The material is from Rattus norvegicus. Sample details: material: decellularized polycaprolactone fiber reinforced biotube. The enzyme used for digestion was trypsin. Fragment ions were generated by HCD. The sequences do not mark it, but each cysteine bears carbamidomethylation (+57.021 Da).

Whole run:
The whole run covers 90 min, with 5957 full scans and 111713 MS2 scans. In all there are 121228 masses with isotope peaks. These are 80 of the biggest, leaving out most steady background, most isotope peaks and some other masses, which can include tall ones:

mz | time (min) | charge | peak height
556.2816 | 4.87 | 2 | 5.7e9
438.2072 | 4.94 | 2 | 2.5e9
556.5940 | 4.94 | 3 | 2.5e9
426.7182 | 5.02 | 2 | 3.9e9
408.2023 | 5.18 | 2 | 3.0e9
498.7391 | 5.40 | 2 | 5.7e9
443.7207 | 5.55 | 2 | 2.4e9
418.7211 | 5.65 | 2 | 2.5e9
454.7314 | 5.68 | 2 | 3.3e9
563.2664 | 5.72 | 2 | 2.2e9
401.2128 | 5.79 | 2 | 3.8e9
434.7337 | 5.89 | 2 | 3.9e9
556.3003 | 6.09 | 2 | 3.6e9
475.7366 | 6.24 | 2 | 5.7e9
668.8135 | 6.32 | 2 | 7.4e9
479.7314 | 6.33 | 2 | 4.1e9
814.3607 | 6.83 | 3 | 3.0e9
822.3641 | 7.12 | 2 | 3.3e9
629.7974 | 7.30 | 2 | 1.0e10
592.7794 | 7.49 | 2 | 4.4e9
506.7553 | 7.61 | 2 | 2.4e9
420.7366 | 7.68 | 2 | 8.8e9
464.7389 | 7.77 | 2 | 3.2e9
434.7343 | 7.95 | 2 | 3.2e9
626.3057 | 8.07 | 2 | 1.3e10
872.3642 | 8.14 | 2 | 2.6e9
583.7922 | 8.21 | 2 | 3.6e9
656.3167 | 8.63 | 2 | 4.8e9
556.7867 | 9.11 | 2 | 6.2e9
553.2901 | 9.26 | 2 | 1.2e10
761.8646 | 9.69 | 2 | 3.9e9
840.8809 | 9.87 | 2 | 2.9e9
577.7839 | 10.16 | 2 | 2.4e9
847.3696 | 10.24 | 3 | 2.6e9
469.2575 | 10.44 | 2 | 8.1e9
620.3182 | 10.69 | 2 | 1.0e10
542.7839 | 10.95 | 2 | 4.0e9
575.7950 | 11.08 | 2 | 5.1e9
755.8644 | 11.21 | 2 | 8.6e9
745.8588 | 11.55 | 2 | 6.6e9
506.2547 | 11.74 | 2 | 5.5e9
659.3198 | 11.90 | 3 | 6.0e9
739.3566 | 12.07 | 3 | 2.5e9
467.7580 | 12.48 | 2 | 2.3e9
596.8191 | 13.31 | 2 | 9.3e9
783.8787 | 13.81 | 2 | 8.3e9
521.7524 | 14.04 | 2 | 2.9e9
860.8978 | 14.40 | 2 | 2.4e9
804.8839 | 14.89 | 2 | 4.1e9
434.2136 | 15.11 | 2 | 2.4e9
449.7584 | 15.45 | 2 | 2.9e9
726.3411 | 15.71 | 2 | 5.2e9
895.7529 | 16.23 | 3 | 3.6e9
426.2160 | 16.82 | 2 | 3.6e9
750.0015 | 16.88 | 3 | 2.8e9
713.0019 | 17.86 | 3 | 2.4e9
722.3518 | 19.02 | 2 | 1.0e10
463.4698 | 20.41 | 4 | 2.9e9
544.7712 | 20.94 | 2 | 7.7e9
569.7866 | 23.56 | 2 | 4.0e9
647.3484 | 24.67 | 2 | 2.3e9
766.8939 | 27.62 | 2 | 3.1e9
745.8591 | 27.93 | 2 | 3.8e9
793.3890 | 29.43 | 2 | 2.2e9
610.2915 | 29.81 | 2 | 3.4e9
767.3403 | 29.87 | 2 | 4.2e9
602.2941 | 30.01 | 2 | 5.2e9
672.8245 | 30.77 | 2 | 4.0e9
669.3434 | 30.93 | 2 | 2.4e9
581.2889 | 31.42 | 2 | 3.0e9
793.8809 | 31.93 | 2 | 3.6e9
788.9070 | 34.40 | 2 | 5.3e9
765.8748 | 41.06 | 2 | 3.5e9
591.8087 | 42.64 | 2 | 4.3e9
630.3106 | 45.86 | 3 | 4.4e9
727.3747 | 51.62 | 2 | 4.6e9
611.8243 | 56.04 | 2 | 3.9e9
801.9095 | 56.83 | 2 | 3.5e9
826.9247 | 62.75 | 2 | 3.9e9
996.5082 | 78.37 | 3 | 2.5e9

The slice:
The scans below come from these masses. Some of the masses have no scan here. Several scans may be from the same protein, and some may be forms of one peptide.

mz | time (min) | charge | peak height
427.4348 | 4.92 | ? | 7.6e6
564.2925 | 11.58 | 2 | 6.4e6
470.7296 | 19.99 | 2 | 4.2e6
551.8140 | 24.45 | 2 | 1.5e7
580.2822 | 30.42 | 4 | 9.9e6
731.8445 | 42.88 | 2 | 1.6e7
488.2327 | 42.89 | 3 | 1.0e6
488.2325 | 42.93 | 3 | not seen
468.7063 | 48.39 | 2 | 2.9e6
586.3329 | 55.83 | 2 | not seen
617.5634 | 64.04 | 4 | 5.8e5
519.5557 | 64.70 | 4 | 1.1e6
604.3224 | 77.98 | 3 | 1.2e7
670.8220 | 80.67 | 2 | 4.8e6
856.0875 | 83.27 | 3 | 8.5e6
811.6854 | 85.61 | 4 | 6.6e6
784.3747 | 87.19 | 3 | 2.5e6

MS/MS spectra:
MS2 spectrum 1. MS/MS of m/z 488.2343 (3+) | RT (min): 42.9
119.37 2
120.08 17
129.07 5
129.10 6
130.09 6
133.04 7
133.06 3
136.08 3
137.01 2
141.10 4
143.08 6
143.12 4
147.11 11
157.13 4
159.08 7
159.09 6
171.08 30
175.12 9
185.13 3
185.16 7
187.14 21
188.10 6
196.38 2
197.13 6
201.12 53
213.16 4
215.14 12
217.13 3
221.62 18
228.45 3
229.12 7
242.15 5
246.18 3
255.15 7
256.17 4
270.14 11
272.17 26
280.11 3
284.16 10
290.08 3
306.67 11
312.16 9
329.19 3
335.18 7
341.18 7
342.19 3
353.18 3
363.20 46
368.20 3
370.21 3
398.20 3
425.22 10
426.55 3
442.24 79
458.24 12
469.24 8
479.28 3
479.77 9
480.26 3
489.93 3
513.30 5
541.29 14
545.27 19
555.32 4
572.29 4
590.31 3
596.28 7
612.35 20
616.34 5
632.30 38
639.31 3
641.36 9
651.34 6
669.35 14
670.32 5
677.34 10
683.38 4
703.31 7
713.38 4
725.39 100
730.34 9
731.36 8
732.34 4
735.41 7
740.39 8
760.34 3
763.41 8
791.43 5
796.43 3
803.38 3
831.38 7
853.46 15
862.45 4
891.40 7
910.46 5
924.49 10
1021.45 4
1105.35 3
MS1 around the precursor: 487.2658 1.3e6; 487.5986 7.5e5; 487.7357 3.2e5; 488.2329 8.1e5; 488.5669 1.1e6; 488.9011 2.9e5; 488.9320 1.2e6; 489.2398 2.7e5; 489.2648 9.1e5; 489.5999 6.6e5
Best candidate: DITLECVSSGEPR
Match confidence: 99%
Protein: Basement membrane-specific heparan sulfate proteoglycan core protein (Hspg2, A0A8I6ASH2)
Marked peaks: imm(C(cam)) 133.04, y1 175.12, a2 201.12, b2 229.12, y2-17 255.15, y2 272.17, b3-18 312.16, y4 458.24, y5 545.27, b5 572.29, y6 632.30, y7 731.36, b7 831.38, y8 891.40

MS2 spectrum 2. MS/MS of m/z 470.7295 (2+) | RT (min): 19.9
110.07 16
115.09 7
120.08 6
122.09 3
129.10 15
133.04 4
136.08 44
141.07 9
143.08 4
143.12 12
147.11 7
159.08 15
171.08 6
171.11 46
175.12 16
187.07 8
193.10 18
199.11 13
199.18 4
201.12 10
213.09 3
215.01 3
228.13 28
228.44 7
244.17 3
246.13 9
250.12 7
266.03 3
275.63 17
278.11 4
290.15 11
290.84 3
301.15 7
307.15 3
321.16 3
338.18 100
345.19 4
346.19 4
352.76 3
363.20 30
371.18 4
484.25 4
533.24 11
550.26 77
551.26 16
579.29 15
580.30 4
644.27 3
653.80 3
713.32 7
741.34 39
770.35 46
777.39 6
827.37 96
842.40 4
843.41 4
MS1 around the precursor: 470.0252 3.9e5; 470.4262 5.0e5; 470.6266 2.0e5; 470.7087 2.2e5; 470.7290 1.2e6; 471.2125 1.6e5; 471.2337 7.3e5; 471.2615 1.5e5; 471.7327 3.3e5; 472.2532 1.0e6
Best candidate: LGGYPDYR
Match confidence: 99%
Protein: Basement membrane-specific heparan sulfate proteoglycan core protein (Hspg2, A0A8I6ASH2)
Marked peaks: imm(Y) 136.08, a2 143.12, b2 171.11, y1 175.12, internal PD 213.09, b3 228.13, y4^2 275.63, internal GGY 278.11, y2-17 321.16, y2 338.18, y4-17 533.24, y4 550.26, y5 713.32, y6 770.35, y7 827.37

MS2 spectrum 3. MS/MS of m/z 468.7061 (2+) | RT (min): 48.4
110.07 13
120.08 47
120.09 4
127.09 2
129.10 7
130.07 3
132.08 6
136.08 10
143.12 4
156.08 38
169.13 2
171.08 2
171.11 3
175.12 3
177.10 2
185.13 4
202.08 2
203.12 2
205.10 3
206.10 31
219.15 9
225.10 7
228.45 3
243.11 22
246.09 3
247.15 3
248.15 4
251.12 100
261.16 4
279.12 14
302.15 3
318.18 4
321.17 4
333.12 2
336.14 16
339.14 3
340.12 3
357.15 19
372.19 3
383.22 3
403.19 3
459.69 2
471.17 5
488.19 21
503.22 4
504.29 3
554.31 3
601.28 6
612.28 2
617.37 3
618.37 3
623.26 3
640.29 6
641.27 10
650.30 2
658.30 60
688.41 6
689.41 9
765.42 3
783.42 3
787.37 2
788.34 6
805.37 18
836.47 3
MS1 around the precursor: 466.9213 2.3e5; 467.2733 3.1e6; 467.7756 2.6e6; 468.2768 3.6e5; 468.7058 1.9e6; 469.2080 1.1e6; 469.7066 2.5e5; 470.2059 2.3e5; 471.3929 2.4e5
Best candidate: MFGLMNSH
Match confidence: 99%
Protein: Basement membrane-specific heparan sulfate proteoglycan core protein (Hspg2, A0A8I6ASH2)
Marked peaks: imm(H) 110.07, imm(F) 120.08, internal GL-28 143.12, y1 156.08, internal GL 171.11, internal FG-28 177.10, internal NS 202.08, internal FG 205.10, y2-18 225.10, y2 243.11, internal MN 246.09, a2 251.12, b2 279.12, internal GLM 302.15, internal FGL 318.18, internal MNS 333.12, b3 336.14, y3-18 339.14, y3-17 340.12, y3 357.15, y7^2 403.19, y4-17 471.17, y4 488.19, y5 601.28, y6-18 640.29, y6-17 641.27, y6 658.30, y7-18 787.37, y7-17 788.34, y7 805.37

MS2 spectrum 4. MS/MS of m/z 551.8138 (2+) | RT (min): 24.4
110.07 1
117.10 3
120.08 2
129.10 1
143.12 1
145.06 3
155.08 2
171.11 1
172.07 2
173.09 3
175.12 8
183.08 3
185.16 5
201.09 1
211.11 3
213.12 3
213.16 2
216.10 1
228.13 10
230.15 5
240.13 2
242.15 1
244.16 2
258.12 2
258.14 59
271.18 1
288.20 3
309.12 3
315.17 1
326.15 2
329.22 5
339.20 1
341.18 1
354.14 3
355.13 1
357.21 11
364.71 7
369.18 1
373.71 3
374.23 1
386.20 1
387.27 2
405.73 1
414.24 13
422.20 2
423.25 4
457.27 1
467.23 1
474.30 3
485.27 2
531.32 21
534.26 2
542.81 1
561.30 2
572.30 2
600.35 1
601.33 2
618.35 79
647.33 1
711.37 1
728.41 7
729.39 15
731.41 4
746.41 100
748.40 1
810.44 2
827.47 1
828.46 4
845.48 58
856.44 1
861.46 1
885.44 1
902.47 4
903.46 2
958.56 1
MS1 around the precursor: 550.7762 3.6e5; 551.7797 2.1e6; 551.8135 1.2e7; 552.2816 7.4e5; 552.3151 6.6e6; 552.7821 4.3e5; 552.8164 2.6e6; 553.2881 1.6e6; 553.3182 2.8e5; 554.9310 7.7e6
Best candidate: SGIVQSGSVIR
Match confidence: 99%
Protein: Basement membrane-specific heparan sulfate proteoglycan core protein (Hspg2, A0A8I6ASH2)
Marked peaks: internal GI-28 143.12, b2 145.06, internal GI 171.11, y1 175.12, internal IV-28 185.16, internal IV 213.16, internal QS 216.10, internal VQ 228.13, a3 230.15, b3-18 240.13, b3 258.14, y2-17 271.18, y2 288.20, internal VQS 315.17, a4 329.22, b4-18 339.20, b4 357.21, y7-18^2 364.71, y7^2 373.71, y3 387.27, y8-18^2 414.24, y8^2 423.25, y4-17 457.27, y4 474.30, b5 485.27, y5 531.32, precursor-18^2 542.81, b6 572.30, y6-18 600.35, y6-17 601.33, y6 618.35, y7-18 728.41, y7-17 729.39, y7 746.41, y8-18 827.47, y8-17 828.46, y8 845.48, y9 958.56

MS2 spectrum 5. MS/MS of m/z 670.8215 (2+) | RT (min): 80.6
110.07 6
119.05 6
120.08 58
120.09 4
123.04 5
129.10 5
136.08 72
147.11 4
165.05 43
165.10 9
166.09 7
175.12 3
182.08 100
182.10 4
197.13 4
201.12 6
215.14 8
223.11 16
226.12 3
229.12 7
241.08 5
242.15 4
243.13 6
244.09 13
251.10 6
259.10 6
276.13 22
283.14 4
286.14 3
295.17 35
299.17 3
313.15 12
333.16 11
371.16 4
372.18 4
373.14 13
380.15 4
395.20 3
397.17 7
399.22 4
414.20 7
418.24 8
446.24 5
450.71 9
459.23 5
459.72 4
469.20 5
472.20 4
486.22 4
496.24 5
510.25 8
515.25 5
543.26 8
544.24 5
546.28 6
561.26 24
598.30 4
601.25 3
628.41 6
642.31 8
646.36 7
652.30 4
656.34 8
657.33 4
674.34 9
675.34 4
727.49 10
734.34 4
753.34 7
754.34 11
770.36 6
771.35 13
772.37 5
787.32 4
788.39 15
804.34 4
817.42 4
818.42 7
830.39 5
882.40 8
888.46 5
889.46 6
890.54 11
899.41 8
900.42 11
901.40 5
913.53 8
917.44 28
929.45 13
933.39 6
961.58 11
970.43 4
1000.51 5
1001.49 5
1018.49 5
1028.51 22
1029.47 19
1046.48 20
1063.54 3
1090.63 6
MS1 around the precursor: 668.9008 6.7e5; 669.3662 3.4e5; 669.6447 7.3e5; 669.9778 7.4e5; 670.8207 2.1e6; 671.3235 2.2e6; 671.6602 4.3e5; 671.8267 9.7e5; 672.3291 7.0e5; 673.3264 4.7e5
Best candidate: FQGLDLNEELY
Match confidence: 99%
Protein: Basement membrane-specific heparan sulfate proteoglycan core protein (Hspg2, A0A8I6ASH2)
Marked peaks: imm(F) 120.08, imm(Y) 136.08, y1 182.08, internal LD-28 201.12, internal EL-28 215.14, internal LD 229.12, internal EL 243.13, internal NE 244.09, b2 276.13, internal GLD 286.14, y2 295.17, internal QGL 299.17, b3 333.16, internal EEL 372.18, internal NEE 373.14, internal GLDL 399.22, internal QGLD 414.20, a4 418.24, b4 446.24, internal LNEE 486.22, b5-18 543.26, b5-17 544.24, b5 561.26, a6 646.36, b6-18 656.34, b6-17 657.33, b6 674.34, b7 788.39, b8-18 899.41, b8-17 900.42, b8 917.44, a9 1018.49, b9 1046.48

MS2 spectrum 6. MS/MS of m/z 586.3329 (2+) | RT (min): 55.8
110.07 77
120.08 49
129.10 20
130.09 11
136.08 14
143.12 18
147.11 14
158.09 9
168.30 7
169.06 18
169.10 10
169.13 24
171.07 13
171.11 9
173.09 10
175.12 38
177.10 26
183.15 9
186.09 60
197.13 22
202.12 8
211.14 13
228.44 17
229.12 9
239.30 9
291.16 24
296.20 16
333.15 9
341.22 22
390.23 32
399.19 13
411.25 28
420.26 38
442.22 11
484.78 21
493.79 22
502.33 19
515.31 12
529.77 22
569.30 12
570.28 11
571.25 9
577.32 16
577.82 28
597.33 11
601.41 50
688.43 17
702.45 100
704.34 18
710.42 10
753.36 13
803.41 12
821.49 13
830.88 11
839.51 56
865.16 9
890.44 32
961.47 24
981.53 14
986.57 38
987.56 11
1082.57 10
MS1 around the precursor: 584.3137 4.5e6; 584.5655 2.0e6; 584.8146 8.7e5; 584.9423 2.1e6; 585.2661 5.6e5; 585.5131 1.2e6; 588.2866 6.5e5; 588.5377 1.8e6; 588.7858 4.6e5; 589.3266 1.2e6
Best candidate: GQFHTVTLLR
Match confidence: 99%
Protein: Basement membrane-specific heparan sulfate proteoglycan core protein (Hspg2, A0A8I6ASH2)
Marked peaks: imm(H) 110.07, imm(F) 120.08, a2 158.09, b2-17 169.06, y1 175.12, b2 186.09, b3 333.15, y7-18^2 411.25, y7^2 420.26, y8-18^2 484.78, y8^2 493.79, y4 502.33, b5 571.25, precursor-18^2 577.32, precursor-17^2 577.82, y5 601.41, y6 702.45, b7-18 753.36, y7-18 821.49, y7 839.51, y8 986.57

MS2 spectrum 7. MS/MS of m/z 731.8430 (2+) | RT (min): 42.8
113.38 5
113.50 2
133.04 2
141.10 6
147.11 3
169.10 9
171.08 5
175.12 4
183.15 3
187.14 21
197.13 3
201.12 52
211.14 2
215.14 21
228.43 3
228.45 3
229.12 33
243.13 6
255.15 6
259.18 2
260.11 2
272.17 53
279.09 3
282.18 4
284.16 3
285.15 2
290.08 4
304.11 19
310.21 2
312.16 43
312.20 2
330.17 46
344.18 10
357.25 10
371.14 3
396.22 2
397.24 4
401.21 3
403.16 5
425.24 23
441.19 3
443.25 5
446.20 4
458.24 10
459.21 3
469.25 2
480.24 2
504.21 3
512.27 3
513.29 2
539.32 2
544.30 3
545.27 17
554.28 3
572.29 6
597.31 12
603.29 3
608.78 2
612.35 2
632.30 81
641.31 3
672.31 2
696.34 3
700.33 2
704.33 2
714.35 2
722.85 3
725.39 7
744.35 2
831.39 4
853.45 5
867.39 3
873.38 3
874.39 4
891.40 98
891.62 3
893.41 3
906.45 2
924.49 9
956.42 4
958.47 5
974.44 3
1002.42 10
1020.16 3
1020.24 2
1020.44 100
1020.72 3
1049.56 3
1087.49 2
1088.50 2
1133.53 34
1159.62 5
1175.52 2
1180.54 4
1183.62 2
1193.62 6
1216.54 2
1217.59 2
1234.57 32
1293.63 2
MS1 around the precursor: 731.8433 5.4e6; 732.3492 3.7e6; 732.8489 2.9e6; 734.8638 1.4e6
Same neutral mass as scan 1, in a different charge state and at about the same time. Shared peaks include scan 1's b5, b7, y1, y2, y4, y5, y6 and y8.
Best candidate: DITLECVSSGEPR
Match confidence: 99%
Protein: Basement membrane-specific heparan sulfate proteoglycan core protein (Hspg2, A0A8I6ASH2)
Marked peaks: imm(C(cam)) 133.04, y1 175.12, internal IT-28 187.14, internal IT-18 197.13, a2 201.12, internal IT 215.14, b2 229.12, internal LE 243.13, y2-17 255.15, internal CV 260.11, y2 272.17, internal EC 290.08, b3-18 312.16, b3 330.17, internal TLE 344.18, y3 401.21, internal LEC 403.16, b4-18 425.24, b4 443.25, y8^2 446.20, y4 458.24, internal TLEC 504.21, a5 544.30, y5 545.27, b5-18 554.28, b5 572.29, y6 632.30, b7 831.39, y8-18 873.38, y8 891.40, y9-18 1002.42, y9 1020.44, y10 1133.53, y11 1234.57

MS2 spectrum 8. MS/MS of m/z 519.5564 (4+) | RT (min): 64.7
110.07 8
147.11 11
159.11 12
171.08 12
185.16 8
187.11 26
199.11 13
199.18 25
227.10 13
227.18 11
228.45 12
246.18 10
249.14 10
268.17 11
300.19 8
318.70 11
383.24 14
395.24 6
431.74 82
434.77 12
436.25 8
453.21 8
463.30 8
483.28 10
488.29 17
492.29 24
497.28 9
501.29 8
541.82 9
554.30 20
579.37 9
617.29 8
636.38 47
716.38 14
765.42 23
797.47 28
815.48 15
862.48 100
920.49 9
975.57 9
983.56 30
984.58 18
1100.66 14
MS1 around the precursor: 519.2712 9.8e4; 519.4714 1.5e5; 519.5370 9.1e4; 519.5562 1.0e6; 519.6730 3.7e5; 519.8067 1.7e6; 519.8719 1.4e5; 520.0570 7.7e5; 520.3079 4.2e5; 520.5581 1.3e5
Best candidate: LIVHGPPTVSVLPEGPVHVK
Match confidence: 99%
Protein: Basement membrane-specific heparan sulfate proteoglycan core protein (Hspg2, A0A8I6ASH2)
Marked peaks: imm(H) 110.07, y1 147.11, internal VS-28 159.11, internal VS 187.11, internal PT 199.11, a2 199.18, internal PE 227.10, b2 227.18, y2 246.18, b6-18^2 300.19, y6^2 318.70, y3 383.24, y8^2 431.74, b4 463.30, y9^2 488.29, b10-18^2 492.29, b10^2 501.29, b11-18^2 541.82, y5 579.37, y6 636.38, y7 765.42, b16^2 797.47, b8 815.48, y8 862.48, y9 975.57, b10-18 983.56, b11 1100.66

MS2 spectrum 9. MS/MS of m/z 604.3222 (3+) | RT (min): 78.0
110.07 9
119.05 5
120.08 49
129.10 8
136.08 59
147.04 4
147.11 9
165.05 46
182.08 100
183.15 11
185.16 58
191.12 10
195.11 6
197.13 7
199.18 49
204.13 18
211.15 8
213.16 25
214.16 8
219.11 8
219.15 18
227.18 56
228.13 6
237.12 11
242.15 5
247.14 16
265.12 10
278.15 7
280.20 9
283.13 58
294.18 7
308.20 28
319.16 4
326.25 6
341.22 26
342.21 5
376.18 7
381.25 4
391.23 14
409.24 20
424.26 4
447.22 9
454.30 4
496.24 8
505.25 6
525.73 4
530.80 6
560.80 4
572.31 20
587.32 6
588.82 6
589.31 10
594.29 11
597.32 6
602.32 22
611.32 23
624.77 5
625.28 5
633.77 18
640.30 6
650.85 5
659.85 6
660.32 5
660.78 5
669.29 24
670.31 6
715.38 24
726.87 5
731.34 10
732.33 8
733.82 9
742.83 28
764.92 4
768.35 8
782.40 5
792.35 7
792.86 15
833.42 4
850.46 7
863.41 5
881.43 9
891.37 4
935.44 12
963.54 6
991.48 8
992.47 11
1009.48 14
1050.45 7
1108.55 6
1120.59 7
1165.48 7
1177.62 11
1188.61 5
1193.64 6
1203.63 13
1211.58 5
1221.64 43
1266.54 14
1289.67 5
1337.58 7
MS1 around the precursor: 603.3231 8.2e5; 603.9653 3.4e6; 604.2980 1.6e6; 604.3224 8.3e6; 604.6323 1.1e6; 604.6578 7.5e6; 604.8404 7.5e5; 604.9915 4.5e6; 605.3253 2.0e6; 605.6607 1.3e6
Best candidate: LVQLQCLAHGTPPLTY
Match confidence: 99%
Protein: Basement membrane-specific heparan sulfate proteoglycan core protein (Hspg2, A0A8I6ASH2)
Marked peaks: imm(H) 110.07, imm(Y) 136.08, y1 182.08, a2 185.16, b2 213.16, y2-18 265.12, y2 283.13, internal PPL 308.20, b3 341.22, internal TPPL 409.24, b4 454.30, b10^2 560.80, y5-18 572.31, b11-18^2 602.32, b11^2 611.32, b12-18^2 650.85, b12^2 659.85, y13-18^2 726.87, b14^2 764.92, b10 1120.59, b11-18 1203.63, b11 1221.64

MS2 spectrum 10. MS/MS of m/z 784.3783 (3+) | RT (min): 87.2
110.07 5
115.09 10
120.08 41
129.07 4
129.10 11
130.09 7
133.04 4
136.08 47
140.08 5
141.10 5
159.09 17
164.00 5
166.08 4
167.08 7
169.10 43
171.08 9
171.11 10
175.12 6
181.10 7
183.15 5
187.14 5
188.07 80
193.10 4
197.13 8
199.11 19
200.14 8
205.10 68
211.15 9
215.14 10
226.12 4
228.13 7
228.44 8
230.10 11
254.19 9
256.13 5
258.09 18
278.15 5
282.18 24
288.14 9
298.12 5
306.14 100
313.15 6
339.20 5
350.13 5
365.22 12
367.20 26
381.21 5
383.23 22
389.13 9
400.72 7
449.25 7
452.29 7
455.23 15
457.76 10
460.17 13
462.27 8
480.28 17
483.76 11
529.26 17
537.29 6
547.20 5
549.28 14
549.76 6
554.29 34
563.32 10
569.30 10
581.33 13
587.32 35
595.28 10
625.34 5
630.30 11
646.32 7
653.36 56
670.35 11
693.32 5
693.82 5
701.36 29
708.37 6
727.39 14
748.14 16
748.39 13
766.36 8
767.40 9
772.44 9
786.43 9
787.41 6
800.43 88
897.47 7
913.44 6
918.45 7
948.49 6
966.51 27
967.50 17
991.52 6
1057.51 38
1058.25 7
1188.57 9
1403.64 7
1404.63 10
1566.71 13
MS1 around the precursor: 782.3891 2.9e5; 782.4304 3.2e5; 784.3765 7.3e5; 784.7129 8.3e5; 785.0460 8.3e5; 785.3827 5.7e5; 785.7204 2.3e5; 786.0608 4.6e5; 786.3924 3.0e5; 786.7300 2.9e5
Best candidate: VPAGSAAVFPCMASGYPTPAITW
Match confidence: 98%
Protein: Basement membrane-specific heparan sulfate proteoglycan core protein (Hspg2, A0A8I6ASH2)
Marked peaks: imm(F) 120.08, internal AG 129.07, imm(C(cam)) 133.04, imm(Y) 136.08, internal PA-28 141.10, imm(W) 159.09, internal PA 169.10, internal AV 171.11, internal PT-18 181.10, internal IT-28 187.14, b2 197.13, internal PT 199.11, y1 205.10, internal IT 215.14, internal PAG 226.12, internal PC-28 230.10, internal PC 258.09, internal PAI 282.18, y2-18 288.14, y2 306.14, internal PAGS 313.15, internal PTPA 367.20, internal TPAI 383.23, internal PCM 389.13, internal PAGSAA 455.23, internal PCMA 460.17, internal PTPAI 480.28, internal PCMAS 547.20, b7 554.29, y5-18 569.30, internal PTPAIT 581.33, y5 587.32, b8 653.36, y6-18 670.35, y7-18 767.40, b9 800.43, b10 897.47, y8 948.49, b11 1057.51, b12 1188.57, b15 1403.64, b16 1566.71

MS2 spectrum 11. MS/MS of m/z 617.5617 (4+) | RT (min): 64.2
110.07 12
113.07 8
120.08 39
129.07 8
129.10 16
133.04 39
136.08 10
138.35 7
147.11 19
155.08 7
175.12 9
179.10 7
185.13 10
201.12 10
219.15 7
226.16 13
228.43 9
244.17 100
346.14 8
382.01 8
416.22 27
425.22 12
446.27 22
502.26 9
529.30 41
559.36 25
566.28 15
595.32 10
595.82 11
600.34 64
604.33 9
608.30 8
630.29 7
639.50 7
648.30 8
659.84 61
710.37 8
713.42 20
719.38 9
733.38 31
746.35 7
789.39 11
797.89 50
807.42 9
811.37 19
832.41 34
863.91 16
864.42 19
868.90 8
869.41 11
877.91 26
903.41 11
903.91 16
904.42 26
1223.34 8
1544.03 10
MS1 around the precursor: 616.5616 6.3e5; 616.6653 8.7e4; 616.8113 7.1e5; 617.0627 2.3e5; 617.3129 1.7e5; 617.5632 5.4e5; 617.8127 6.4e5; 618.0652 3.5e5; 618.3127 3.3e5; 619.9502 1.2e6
Best candidate: TSVHSVVVGHSVEFECLALGDPK
Match confidence: 99%
Protein: Basement membrane-specific heparan sulfate proteoglycan core protein (Hspg2, A0A8I6ASH2)
Marked peaks: imm(H) 110.07, imm(F) 120.08, y1-18 129.10, imm(C(cam)) 133.04, y1 147.11, internal LA 185.13, y2-18 226.16, y2 244.17, y4 416.22, b4 425.22, b10^2 502.26, y5 529.30, y10-18^2 566.28, b12^2 595.32, b12^2 13C 595.82, y6 600.34, b13^2 659.84, b7 710.37, y7 713.42, b14^2 733.38, y22^3 789.39, b15^2 797.89, b16-18^2 868.90, b16^2 877.91

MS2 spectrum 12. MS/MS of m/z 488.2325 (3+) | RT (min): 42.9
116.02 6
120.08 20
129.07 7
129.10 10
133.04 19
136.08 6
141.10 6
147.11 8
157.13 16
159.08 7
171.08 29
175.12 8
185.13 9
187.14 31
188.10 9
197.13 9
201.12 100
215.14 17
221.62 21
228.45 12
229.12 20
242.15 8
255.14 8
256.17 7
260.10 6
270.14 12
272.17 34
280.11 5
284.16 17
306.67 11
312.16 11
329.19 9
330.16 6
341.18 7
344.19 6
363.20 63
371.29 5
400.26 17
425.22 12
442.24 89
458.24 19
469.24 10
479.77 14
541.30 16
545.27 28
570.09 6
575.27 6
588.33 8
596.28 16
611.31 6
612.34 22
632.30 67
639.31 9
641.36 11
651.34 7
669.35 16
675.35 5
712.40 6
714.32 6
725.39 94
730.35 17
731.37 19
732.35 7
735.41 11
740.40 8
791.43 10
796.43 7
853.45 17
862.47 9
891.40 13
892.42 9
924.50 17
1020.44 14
Same neutral mass as scan 7, at another charge and at about the same time. Shared peaks include scan 7's b3, y1, y2, y4, y5, y6, y8 and y9.
Best candidate: DITLECVSSGEPR
Match confidence: 99%
Protein: Basement membrane-specific heparan sulfate proteoglycan core protein (Hspg2, A0A8I6ASH2)
Marked peaks: imm(C(cam)) 133.04, y1 175.12, a2 201.12, b2 229.12, y2-17 255.14, y2 272.17, b3-18 312.16, b3 330.16, y4 458.24, y5 545.27, y6 632.30, b6-18 714.32, y7 731.37, y8 891.40, y9 1020.44

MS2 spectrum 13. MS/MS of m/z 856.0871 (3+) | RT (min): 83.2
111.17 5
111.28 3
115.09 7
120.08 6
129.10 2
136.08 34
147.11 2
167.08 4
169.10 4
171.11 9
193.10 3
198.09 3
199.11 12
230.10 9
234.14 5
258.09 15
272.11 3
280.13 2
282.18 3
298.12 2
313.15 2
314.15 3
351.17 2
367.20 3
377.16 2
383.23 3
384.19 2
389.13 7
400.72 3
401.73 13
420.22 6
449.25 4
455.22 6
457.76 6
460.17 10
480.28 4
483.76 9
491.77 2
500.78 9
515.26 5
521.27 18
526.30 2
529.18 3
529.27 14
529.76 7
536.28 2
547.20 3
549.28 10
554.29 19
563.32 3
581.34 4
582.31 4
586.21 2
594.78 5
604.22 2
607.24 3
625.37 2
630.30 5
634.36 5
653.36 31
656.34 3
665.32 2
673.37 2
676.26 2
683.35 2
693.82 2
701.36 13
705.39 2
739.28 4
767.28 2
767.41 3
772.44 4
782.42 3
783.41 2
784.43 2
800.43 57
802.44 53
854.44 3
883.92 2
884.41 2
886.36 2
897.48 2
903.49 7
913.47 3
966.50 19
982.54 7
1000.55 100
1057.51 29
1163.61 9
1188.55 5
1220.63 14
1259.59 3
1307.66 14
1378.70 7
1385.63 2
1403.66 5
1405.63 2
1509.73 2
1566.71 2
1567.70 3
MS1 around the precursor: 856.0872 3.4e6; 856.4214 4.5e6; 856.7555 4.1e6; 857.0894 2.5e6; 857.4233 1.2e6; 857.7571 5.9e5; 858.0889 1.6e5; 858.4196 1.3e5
Relative to scan 10, this peptide measures about 215.13 Da heavier. Shared peaks include scan 10's b7, b8, b9, b10, b11, b12, b15 and b16. Shifted by that mass: that scan's y1 to 420.22 (y3 here), y2 to 521.27 (y4 here), y5 to 802.44 (y7 here), y8 to 1163.61 (y10 here).
Best candidate: VPAGSAAVFPCMASGYPTPAITWSK
Match confidence: 95%
Protein: Basement membrane-specific heparan sulfate proteoglycan core protein (Hspg2, A0A8I6ASH2)
Marked peaks: imm(F) 120.08, y1-18 129.10, imm(Y) 136.08, y1 147.11, internal PA 169.10, internal AV 171.11, internal PT 199.11, internal PC-28 230.10, y2 234.14, internal PC 258.09, internal PAI 282.18, internal PAGS 313.15, internal PTPA 367.20, internal TPAI 383.23, internal PAGSA 384.19, internal PCM 389.13, y7^2 401.73, y3 420.22, internal PAGSAA 455.22, internal PCMA 460.17, internal PTPAI 480.28, y9-18^2 491.77, y9^2 500.78, y4 521.27, a7 526.30, b7-18 536.28, internal PCMAS 547.20, b7 554.29, y10^2 582.31, internal PCMASG 604.22, a8 625.37, y5 634.36, b8 653.36, internal PAITWS 656.34, y6 705.39, a9 772.44, b9-18 782.42, y7-18 784.43, b9 800.43, y7 802.44, y16^2 883.92, b10 897.48, y8 903.49, y9-18 982.54, y9 1000.55, b11 1057.51, y10 1163.61, b12 1188.55, y11 1220.63, b13 1259.59, y12 1307.66, y13 1378.70, b15-18 1385.63, b15 1403.66, y14 1509.73, b16 1566.71, b16 13C 1567.70

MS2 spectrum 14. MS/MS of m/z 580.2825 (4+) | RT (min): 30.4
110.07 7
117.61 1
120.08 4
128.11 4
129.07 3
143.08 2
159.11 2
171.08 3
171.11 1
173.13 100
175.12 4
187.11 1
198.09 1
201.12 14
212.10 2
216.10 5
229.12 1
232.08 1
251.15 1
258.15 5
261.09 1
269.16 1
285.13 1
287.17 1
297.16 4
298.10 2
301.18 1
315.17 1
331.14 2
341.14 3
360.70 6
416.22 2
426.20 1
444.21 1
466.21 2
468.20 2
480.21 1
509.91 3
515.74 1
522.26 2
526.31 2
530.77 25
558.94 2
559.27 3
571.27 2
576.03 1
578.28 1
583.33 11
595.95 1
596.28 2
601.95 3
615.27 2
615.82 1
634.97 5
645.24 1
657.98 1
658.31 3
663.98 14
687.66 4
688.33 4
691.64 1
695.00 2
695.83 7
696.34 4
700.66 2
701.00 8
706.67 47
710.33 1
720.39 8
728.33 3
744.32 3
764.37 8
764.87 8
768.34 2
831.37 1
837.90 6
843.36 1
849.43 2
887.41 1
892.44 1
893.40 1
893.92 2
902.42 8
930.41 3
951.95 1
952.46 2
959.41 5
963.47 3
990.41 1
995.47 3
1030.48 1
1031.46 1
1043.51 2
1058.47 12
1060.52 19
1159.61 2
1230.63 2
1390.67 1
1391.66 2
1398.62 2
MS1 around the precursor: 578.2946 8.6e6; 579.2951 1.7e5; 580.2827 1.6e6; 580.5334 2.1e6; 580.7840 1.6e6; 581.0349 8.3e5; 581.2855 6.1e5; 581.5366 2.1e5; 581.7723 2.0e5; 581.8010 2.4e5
Best candidate: SIGASVEFHCAVPNEHGTHLR
Match confidence: 99%
Protein: Basement membrane-specific heparan sulfate proteoglycan core protein (Hspg2, A0A8I6ASH2)
Marked peaks: imm(H) 110.07, imm(F) 120.08, internal GA 129.07, internal SV-28 159.11, internal IG 171.11, a2 173.13, y1 175.12, internal SV 187.11, internal GAS-18 198.09, b2 201.12, internal PN 212.10, internal GAS 216.10, internal VE 229.12, internal CA 232.08, internal HL 251.15, b3 258.15, internal FH 285.13, internal HC 298.10, internal GASV 315.17, internal CAV 331.14, internal PNE 341.14, y6^2 360.70, b5 416.22, internal HCAV 468.20, y13^3 509.91, y9-17^2 522.26, y4 526.31, y9^2 530.77, y14^3 558.94, y14^3 13C 559.27, precursor-17^4 576.03, y5 583.33, y15^3 601.95, y11^2 615.82, y16^3 634.97, y17^3 663.98, y18^3 687.66, y12^2 695.83, y19^3 706.67, y6 720.39, y13^2 764.37, y13^2 13C 764.87, y14^2 837.90, y7 849.43, y15-18^2 893.40, y15-17^2 893.92, y15^2 902.42, y16^2 951.95, y16^2 13C 952.46, y8 963.47, y17^2 995.47, y9-17 1043.51, y9 1060.52, y10 1159.61, y11 1230.63, y12 1390.67

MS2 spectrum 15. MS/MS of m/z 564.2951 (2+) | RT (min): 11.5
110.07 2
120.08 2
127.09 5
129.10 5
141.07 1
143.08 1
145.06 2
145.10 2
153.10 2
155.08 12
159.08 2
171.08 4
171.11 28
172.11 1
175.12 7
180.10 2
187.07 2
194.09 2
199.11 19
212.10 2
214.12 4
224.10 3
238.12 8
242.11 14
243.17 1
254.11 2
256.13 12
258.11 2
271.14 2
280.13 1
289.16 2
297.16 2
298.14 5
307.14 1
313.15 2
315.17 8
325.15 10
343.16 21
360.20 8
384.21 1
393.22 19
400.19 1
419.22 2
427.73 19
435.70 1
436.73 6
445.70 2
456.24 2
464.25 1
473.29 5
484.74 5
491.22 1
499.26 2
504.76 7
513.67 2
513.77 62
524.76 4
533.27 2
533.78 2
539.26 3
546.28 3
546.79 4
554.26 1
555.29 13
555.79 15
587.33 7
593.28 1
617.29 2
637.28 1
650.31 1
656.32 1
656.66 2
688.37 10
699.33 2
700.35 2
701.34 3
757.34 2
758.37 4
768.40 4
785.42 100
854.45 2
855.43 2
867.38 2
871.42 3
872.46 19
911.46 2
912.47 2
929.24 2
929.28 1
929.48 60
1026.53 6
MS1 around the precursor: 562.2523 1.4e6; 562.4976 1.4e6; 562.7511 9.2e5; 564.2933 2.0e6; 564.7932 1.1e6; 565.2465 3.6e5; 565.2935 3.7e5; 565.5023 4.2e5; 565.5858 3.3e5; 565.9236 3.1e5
Best candidate: TPGSPTNLANR
Match confidence: 99%
Protein: Basement membrane-specific heparan sulfate proteoglycan core protein (Hspg2, A0A8I6ASH2)
Marked peaks: internal PG-28 127.09, internal GS 145.06, internal PG 155.08, a2 171.11, y1 175.12, b2 199.11, internal PGS-18 224.10, b3-18 238.12, internal PGS 242.11, b3 256.13, y2 289.16, internal PTN 313.15, a4 315.17, b4-18 325.15, b4 343.16, y3 360.20, y7-18^2 384.21, y7^2 393.22, y8-18^2 427.73, y8^2 436.73, y9-18^2 456.24, y4 473.29, y10-18^2 504.76, y10^2 513.77, precursor-18^2 555.29, precursor-18^2 13C 555.79, y5 587.33, y6 688.37, b8 768.40, y7 785.42, y8-18 854.45, y8-17 855.43, y8 872.46, y9-18 911.46, y9 929.48, y10 1026.53

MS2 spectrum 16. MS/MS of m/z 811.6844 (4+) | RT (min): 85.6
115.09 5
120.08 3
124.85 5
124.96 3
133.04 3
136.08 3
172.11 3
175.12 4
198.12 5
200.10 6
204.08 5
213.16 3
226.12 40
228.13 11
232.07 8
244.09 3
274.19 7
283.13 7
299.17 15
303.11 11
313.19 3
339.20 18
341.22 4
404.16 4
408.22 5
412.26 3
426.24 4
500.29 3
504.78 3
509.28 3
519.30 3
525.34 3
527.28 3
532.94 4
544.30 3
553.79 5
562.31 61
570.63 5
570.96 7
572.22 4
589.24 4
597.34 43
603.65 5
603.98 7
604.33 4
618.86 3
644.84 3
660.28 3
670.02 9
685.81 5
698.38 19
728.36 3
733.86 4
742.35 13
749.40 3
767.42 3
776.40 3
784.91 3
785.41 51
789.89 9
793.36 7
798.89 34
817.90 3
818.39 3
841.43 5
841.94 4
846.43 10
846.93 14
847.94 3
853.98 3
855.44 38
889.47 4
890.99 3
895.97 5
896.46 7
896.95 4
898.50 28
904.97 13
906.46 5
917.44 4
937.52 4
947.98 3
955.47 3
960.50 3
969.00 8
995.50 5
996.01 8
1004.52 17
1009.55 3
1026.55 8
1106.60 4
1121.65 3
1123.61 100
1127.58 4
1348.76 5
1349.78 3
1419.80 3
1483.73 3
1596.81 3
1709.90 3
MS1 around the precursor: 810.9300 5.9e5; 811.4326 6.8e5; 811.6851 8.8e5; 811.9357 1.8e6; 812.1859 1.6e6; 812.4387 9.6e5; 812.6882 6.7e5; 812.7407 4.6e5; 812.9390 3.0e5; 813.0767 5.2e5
Best candidate: CAATNAAGTTQSHVLLLVQALPQISTPPEVR
Match confidence: 99%
Protein: Basement membrane-specific heparan sulfate proteoglycan core protein (Hspg2, A0A8I6ASH2)
Marked peaks: a1 133.04, internal QA-28 172.11, y1 175.12, internal PQ-28 198.12, internal QA 200.10, a2 204.08, internal VL 213.16, internal PQ 226.12, internal VQ 228.13, b2 232.07, y2 274.19, y5^2 299.17, b3 303.11, internal QAL 313.19, internal LPQ 339.20, b4 404.16, internal LVQA 412.26, internal PQIS 426.24, y4 500.29, y9-18^2 504.78, internal PQIST 527.28, y10-17^2 553.79, y10^2 562.31, b6 589.24, y5 597.34, y11^2 618.86, b7 660.28, b14^2 685.81, y6 698.38, b15^2 742.35, y7 785.41, b16-18^2 789.89, b16^2 798.89, b17-18^2 846.43, b17-17^2 846.93, b17^2 855.44, b18-18^2 895.97, b18-17^2 896.46, y8 898.50, b18^2 904.97, b19^2 969.00, b20-17^2 996.01, b20^2 1004.52, y9 1026.55, y10 1123.61

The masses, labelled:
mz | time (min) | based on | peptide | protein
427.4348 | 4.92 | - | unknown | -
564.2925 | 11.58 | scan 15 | TPGSPTNLANR | Hspg2
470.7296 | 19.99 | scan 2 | LGGYPDYR | Hspg2
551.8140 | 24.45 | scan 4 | SGIVQSGSVIR | Hspg2
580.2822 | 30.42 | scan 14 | SIGASVEFHCAVPNEHGTHLR | Hspg2
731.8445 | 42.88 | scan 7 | DITLECVSSGEPR | Hspg2
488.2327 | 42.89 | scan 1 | DITLECVSSGEPR | Hspg2
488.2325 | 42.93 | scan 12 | DITLECVSSGEPR | Hspg2
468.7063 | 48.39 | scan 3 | MFGLMNSH | Hspg2
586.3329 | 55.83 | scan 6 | GQFHTVTLLR | Hspg2
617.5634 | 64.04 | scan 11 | TSVHSVVVGHSVEFECLALGDPK | Hspg2
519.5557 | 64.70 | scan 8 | LIVHGPPTVSVLPEGPVHVK | Hspg2
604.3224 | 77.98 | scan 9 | LVQLQCLAHGTPPLTY | Hspg2
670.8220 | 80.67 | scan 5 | FQGLDLNEELY | Hspg2
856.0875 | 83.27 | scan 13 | VPAGSAAVFPCMASGYPTPAITWSK | Hspg2
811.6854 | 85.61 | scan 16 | CAATNAAGTTQSHVLLLVQALPQISTPPEVR | Hspg2
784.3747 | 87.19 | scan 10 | VPAGSAAVFPCMASGYPTPAITW | Hspg2

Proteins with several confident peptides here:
- Scans 1, 2, 3, 4, 5, 6, 7, 8, 9, 10, 11, 12, 13, 14, 15 and 16: 14 peptides of Basement membrane-specific heparan sulfate proteoglycan core protein (Hspg2, A0A8I6ASH2). These scans cover residues 3104-3123, 3127-3139, 3157-3164, 3312-3327, 3409-3429, 3492-3514, 3528-3538, 3552-3607, 3706-3716, 3752-3761 and 3784-3802 of its 4387 residues.